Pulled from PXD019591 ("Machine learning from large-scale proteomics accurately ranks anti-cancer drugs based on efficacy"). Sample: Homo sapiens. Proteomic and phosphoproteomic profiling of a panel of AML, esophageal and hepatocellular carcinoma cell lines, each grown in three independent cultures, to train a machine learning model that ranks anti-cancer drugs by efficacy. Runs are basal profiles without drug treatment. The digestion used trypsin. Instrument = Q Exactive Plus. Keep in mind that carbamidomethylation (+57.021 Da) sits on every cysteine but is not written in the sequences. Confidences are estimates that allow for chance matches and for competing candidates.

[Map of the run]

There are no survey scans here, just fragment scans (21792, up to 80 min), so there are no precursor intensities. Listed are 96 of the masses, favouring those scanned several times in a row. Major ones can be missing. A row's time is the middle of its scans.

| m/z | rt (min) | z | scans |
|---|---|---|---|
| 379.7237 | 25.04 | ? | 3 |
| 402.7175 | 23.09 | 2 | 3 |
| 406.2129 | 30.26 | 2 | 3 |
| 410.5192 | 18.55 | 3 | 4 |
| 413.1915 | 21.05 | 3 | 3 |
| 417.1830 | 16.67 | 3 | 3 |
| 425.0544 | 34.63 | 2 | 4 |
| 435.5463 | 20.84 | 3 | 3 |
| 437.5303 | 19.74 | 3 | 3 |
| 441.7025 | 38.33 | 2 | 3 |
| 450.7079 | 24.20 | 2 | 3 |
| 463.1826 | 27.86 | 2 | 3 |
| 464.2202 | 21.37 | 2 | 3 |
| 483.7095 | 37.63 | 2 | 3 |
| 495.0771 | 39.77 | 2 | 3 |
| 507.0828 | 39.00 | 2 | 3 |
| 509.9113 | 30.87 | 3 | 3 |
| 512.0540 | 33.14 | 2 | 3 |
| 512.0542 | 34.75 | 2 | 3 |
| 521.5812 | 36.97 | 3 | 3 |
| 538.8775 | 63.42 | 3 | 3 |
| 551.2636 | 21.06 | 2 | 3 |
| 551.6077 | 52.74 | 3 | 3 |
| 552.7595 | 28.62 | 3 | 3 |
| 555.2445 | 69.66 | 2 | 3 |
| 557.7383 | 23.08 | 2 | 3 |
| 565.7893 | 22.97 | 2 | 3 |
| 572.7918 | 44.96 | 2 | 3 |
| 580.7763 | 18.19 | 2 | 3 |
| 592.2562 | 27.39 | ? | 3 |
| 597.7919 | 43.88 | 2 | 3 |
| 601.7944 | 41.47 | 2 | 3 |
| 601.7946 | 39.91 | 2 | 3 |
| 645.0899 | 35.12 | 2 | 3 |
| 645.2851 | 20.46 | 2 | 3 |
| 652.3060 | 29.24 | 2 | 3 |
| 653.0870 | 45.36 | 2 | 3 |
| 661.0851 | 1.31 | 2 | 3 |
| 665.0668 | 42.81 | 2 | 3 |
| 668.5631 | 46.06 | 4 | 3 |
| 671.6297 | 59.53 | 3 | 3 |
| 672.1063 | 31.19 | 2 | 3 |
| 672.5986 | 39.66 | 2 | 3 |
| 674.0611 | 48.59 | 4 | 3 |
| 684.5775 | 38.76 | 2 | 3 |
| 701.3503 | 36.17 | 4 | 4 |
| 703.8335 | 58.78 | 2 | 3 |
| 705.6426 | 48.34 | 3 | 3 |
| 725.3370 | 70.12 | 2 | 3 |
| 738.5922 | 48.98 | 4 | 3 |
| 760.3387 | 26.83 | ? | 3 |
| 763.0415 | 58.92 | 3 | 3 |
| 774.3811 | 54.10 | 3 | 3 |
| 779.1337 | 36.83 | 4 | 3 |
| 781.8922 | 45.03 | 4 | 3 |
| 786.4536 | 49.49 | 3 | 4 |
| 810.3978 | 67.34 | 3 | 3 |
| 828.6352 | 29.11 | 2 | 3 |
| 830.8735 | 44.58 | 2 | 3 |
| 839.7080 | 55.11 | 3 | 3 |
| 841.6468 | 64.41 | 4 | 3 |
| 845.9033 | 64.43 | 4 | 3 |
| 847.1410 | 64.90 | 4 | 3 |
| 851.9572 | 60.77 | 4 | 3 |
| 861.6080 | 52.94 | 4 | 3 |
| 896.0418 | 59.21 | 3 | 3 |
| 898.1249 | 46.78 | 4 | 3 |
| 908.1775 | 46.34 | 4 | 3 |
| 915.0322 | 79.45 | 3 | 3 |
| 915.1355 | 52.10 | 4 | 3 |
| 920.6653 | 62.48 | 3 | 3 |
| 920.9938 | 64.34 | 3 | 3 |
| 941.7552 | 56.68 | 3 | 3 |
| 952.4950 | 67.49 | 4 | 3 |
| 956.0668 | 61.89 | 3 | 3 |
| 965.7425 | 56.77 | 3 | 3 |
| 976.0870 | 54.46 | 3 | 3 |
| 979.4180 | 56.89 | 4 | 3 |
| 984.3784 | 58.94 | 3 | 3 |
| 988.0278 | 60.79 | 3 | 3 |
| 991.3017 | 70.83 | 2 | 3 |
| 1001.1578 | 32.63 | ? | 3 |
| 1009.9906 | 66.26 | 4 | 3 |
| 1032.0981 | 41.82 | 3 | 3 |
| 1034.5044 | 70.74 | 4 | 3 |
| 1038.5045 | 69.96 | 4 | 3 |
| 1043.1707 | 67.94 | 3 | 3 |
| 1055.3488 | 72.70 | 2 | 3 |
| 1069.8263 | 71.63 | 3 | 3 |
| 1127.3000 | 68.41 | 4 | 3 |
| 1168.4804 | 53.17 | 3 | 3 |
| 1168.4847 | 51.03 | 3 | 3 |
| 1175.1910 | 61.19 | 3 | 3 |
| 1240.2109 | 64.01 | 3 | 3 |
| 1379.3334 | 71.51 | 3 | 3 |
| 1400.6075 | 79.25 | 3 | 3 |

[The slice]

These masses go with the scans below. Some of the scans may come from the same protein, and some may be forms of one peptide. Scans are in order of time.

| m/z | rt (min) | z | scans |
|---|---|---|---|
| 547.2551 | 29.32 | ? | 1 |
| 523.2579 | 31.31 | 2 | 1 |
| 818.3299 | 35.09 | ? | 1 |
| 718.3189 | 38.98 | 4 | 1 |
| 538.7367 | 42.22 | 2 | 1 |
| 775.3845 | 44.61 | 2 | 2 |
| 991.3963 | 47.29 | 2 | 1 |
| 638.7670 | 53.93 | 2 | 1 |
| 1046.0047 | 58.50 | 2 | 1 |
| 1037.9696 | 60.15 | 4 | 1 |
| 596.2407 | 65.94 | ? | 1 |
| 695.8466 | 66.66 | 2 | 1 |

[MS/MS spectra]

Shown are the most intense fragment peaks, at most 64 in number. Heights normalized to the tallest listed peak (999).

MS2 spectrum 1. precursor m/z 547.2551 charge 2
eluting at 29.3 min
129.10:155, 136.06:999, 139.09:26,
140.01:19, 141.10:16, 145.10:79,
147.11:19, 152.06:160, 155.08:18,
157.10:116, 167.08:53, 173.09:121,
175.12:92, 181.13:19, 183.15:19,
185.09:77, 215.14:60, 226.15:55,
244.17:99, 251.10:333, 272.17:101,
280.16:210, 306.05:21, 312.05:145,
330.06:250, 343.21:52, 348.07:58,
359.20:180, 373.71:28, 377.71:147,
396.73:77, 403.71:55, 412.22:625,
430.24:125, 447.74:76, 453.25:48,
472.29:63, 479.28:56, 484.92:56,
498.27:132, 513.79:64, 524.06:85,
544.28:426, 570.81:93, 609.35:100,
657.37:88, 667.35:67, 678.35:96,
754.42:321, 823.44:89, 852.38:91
Annotated peaks:
175.12 y1
343.21 y3
430.24 y4
544.28 y5
657.37 y6
754.42 y7
377.71 y7^2
173.09 b2
412.22 y4-18
823.44 y8-98
447.74 y9-98^2
155.08 b2-18
145.10 a2
498.27 p-98^2
Candidate sequences:
- TAS(+79.97)PINSPAR, probability 0.99
From: Fibronectin type III and SPRY domain-containing protein 1 (FSD1, Q9BTV5)

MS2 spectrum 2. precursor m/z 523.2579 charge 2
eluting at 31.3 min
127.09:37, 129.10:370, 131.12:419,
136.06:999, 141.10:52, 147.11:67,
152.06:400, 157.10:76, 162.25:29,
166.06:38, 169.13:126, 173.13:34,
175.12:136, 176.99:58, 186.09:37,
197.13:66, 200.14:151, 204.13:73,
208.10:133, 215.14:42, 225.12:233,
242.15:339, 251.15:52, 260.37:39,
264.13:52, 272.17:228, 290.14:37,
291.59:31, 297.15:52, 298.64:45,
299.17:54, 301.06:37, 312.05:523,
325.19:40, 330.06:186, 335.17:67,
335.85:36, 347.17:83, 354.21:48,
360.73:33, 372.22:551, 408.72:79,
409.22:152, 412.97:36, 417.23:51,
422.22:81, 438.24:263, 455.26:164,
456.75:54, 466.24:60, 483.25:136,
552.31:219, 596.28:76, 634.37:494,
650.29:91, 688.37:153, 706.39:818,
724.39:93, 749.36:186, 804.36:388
Annotated peaks:
147.11 y1
204.13 y2
372.22 y4
650.29 y6
804.36 y8
242.15 b2
299.17 b3
129.10 y1-18
354.21 y4-18
455.26 y5-98
552.31 y6-98
325.19 y7-98^2
706.39 y8-98
225.12 b2-17
Candidate sequences:
- LQGPPT(+79.97)PAGK, probability 0.99
From: Iroquois-class homeodomain protein IRX-5 (IRX5, P78411)

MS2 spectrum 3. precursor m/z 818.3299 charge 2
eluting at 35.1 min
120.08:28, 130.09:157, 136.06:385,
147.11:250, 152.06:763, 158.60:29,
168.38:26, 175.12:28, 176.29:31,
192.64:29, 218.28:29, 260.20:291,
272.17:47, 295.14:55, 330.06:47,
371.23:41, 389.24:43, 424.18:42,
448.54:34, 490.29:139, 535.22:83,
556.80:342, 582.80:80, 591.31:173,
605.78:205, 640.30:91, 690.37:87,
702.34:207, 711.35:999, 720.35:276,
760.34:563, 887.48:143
Annotated peaks:
147.11 y1
260.20 y2
389.24 y3
490.29 y4
690.37 y6
605.78 y10^2
130.09 y1-17
371.23 y3-18
887.48 y8-98
556.80 y10-98^2
640.30 y11-98^2
Candidate sequences:
- EES(+79.97)PQS(+79.97)KAETELK, probability 0.99
From: Protein 4.1 (EPB41, P11171)

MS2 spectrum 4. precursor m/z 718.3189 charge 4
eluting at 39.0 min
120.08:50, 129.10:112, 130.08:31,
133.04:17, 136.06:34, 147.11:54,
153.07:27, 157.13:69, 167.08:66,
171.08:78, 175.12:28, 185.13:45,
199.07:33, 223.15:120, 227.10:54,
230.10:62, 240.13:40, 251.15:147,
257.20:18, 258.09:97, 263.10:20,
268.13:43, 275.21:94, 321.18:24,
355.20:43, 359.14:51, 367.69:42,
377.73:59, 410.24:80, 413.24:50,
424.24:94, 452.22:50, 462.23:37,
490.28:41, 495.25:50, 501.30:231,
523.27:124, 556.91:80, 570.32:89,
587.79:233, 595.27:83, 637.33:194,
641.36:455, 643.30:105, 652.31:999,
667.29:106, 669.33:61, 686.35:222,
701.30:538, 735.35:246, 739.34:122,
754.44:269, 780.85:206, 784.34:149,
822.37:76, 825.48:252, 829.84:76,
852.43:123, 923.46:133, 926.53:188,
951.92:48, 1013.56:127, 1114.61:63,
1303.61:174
Annotated peaks:
147.11 y1
275.21 y2
501.30 y4
739.34 y6
852.43 y7
923.46 y8
462.23 y8^2
735.35 y13^2
251.15 b2
637.33 b5
367.69 b6^2
424.24 b7^2
701.30 b11^2
829.84 b13^2
129.10 y1-18
130.08 y1-17
257.20 y2-18
570.32 y5-98
641.36 y6-98
321.18 y6-98^2
754.44 y7-98
377.73 y7-98^2
825.48 y8-98
413.24 y8-98^2
926.53 y9-98
1013.56 y10-98
1114.61 y11-98
686.35 y13-98^2
490.28 b4-18
523.27 b9-98^2
587.79 b10-98^2
1303.61 b11-98
652.31 b11-98^2
780.85 b13-98^2
223.15 a2
157.13 int AI-28
185.13 int AI
227.10 int EP
230.10 int PC-28
258.09 int PC
355.20 int PEK
359.14 int PCT
133.04 imm(C(cam))
Candidate sequences:
- HIKEEPLS(+79.97)EEEPCTSTAIAS(+79.97)PEKK, probability 0.99
From: Nucleolar protein 58 (NOP58, Q9Y2X3)

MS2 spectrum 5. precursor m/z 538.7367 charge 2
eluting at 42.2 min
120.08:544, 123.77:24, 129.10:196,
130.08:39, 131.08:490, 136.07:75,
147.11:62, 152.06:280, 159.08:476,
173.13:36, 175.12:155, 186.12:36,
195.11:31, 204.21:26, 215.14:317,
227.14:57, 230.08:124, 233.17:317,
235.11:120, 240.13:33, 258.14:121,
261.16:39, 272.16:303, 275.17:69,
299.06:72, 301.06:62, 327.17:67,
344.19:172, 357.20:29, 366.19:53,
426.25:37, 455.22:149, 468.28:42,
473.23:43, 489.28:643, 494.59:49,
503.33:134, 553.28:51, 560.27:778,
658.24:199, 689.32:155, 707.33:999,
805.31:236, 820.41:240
Annotated peaks:
147.11 y1
275.17 y2
658.24 y5
805.31 y6
159.08 b2
272.16 b3
129.10 y1-18
258.14 y2-17
344.19 y3-98
473.23 y4-98
560.27 y5-98
707.33 y6-98
820.41 y7-98
131.08 a2
233.17 int LF-28
235.11 int FS
261.16 int LF
120.08 imm(F)
Candidate sequences:
- SALFSES(+79.97)QK, probability 0.90
- SALFS(+79.97)ESQK, probability 0.05
The fragments leave the site open.
From: Chromosome alignment-maintaining phosphoprotein 1 (CHAMP1, Q96JM3)

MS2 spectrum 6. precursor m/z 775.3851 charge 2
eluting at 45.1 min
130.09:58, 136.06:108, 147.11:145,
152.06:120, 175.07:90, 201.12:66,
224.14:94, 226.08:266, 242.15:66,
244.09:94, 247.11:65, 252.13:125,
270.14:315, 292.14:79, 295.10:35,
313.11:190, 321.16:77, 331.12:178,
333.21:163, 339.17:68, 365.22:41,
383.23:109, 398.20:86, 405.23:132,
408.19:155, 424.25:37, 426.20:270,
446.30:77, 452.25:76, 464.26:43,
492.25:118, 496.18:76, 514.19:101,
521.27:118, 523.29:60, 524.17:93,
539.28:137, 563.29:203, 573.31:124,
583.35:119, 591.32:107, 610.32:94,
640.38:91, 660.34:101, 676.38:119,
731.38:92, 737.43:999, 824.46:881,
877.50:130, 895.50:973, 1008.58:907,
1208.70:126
Annotated peaks:
147.11 y1
333.21 y3
446.30 y4
583.35 y5
640.38 y6
737.43 y7
824.46 y8
895.50 y9
1008.58 y10
1208.70 y12
175.07 b2
130.09 y1-17
244.09 b3-98
331.12 b4-98
524.17 b5-18
201.12 int SL
292.14 int PGH
405.23 int PGHI
492.25 int PGHIS
591.32 int PGHISV
Candidate sequences:
- SSS(+79.97)SLLASPGHISVK, probability 0.90
From: Extended synaptotagmin-2 (ESYT2, A0FGR8)

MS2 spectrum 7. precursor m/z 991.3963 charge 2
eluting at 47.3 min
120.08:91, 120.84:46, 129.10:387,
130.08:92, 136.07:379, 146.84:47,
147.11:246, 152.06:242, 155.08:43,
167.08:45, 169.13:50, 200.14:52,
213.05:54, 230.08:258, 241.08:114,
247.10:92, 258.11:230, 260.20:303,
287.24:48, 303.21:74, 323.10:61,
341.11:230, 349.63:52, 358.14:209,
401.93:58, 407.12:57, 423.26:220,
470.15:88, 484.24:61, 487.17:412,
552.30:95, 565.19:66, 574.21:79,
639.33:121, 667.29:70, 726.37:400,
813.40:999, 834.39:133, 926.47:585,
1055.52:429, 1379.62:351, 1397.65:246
Annotated peaks:
147.11 y1
260.20 y2
423.26 y3
552.30 y4
639.33 y5
726.37 y6
813.40 y7
926.47 y8
1055.52 y9
230.08 b2
358.14 b3
487.17 b4
574.21 b5
129.10 y1-18
130.08 y1-17
1397.65 y13-98
213.05 b2-17
341.11 b3-17
470.15 b4-17
258.11 int QE
Candidate sequences:
- DNQESS(+79.97)DAELSSSEYIK, probability 0.95
From: Chromosome alignment-maintaining phosphoprotein 1 (CHAMP1, Q96JM3)

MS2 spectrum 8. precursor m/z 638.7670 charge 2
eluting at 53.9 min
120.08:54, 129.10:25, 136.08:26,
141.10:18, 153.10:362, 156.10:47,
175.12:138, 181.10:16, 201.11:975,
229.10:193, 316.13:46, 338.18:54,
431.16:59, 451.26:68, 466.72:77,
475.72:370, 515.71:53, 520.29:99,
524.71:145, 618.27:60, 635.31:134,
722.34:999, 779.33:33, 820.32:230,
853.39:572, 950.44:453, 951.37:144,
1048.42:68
Annotated peaks:
175.12 y1
338.18 y2
451.26 y3
618.27 y4
820.32 y6
1048.42 y8
524.71 y8^2
520.29 y4-98
635.31 y5-98
722.34 y6-98
853.39 y7-98
950.44 y8-98
475.72 y8-98^2
515.71 y8-18^2
229.10 int PM
316.13 int PMS
431.16 int PMSD
136.08 imm(Y)
Candidate sequences:
- DIPMSDS(+79.97)LYR, probability 0.99
From: Regulator of hemoglobinization and erythroid cell expansion protein (RHEX, Q6ZWK4)

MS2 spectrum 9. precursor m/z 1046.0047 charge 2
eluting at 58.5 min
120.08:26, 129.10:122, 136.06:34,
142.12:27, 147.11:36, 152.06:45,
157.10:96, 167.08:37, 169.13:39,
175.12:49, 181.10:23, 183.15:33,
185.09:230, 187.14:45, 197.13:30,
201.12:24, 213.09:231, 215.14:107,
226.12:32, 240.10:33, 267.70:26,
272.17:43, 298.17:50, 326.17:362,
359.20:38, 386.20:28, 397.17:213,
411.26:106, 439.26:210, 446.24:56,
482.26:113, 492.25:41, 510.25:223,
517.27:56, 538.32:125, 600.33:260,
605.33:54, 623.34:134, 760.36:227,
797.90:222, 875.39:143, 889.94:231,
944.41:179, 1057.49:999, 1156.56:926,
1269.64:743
Annotated peaks:
175.12 y1
272.17 y2
359.20 y3
446.24 y4
517.27 y5
760.36 y7
875.39 y8
215.14 b2
944.41 y9-98
1057.49 y10-98
1156.56 y11-98
1269.64 y12-98
797.90 y15-98^2
889.94 y17-98^2
197.13 b2-18
187.14 a2
157.10 int PS-28
167.08 int PS-18
185.09 int PS
213.09 int PD
326.17 int PDI
397.17 int PSPD
439.26 int PDII
510.25 int PSPDI
538.32 int PDIIV
623.34 int PSPDII
Candidate sequences:
- LTPSPDIIVLS(+79.97)DNEASSPR, probability 0.99
From: Transcriptional repressor p66-beta (GATAD2B, Q8WXI9)

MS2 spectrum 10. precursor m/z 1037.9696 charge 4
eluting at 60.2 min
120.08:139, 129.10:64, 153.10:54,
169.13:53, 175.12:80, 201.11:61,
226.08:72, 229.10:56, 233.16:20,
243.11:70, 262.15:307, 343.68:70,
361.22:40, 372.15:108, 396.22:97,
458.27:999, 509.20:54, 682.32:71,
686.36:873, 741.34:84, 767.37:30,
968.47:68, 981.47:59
Annotated peaks:
175.12 y1
262.15 y2
361.22 y3
458.27 y4
686.36 y6
343.68 y6^2
243.11 b2
372.15 b3
767.37 b7
226.08 b2-17
509.20 b5-17
201.11 int PM-28
229.10 int PM
396.22 int PGLQ
682.32 int PPLQMD
120.08 imm(F)
Candidate sequences:
- QNEPGLQTEDVQKPPLQMDNSVFLDDDS(+79.97)NQPMPVSR, probability 0.30
- QNEPGLQTEDVQKPPLQMDNS(+79.97)VFLDDDSNQPMPVSR, probability 0.20
- QNEPGLQT(+79.97)EDVQKPPLQMDNSVFLDDDSNQPMPVSR, probability 0.10
The fragments leave the site open.
From: UPF0688 protein C1orf174 (C1orf174, Q8IYL3), if the peptide is right

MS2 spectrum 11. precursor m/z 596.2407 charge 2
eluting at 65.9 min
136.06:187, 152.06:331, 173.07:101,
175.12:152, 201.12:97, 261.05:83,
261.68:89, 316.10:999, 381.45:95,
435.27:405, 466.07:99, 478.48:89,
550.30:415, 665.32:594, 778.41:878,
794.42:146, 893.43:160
Annotated peaks:
175.12 y1
435.27 y3
550.30 y4
665.32 y5
778.41 y6
893.43 y7
316.10 b3-98
Candidate sequences:
- S(+79.97)MDIDDFIR, probability 0.99
From: Dimethyladenosine transferase (DIMT1, Q9UNQ2)

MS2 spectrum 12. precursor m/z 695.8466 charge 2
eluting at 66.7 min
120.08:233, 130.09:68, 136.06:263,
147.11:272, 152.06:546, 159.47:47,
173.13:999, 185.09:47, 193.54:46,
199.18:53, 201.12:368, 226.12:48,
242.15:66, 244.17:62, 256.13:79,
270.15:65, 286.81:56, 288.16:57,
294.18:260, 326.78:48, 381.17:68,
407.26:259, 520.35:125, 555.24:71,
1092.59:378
Annotated peaks:
147.11 y1
294.18 y2
407.26 y3
520.35 y4
201.12 b2
288.16 b3
130.09 y1-17
1092.59 y10-98
270.15 b3-18
173.13 a2
120.08 imm(F)
Candidate sequences:
- SLSSDS(+79.97)TLLLFK, probability 0.50
- SLSS(+79.97)DSTLLLFK, probability 0.25
- SLSSDST(+79.97)LLLFK, probability 0.15
The fragments leave the site open.
From: Claspin (CLSPN, Q9HAW4)

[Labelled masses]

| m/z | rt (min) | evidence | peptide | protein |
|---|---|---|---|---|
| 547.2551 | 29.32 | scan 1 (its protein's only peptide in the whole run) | TAS(+79.97)PINSPAR | FSD1 (rests on one peptide) |
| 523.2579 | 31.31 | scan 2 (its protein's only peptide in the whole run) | LQGPPT(+79.97)PAGK | IRX5 (rests on one peptide) |
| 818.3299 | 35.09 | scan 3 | EES(+79.97)PQS(+79.97)KAETELK | EPB41 |
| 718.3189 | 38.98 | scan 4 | HIKEEPLS(+79.97)EEEPCTSTAIAS(+79.97)PEKK | NOP58 |
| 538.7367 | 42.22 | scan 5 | SALFSES(+79.97)QK (site uncertain) | CHAMP1 |
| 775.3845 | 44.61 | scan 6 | SSS(+79.97)SLLASPGHISVK | ESYT2 |
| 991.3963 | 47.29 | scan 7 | DNQESS(+79.97)DAELSSSEYIK | CHAMP1 |
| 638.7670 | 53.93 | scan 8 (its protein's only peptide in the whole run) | DIPMSDS(+79.97)LYR | RHEX (rests on one peptide) |
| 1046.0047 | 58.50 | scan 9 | LTPSPDIIVLS(+79.97)DNEASSPR | GATAD2B |
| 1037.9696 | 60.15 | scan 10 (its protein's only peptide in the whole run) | QNEPGLQTEDVQKPPLQMDNSVFLDDDS(+79.97)NQPMPVSR (only a guess) | C1orf174, if the peptide is right (rests on one peptide) |
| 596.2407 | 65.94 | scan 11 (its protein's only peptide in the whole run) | S(+79.97)MDIDDFIR | DIMT1 (rests on one peptide) |
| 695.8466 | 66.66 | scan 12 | SLSSDS(+79.97)TLLLFK (site uncertain) | CLSPN |

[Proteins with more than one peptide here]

- Scans 5 and 7: 2 peptides of Chromosome alignment-maintaining phosphoprotein 1 (CHAMP1, Q96JM3). These scans cover residues 566-574 and 622-638 of its 812 residues.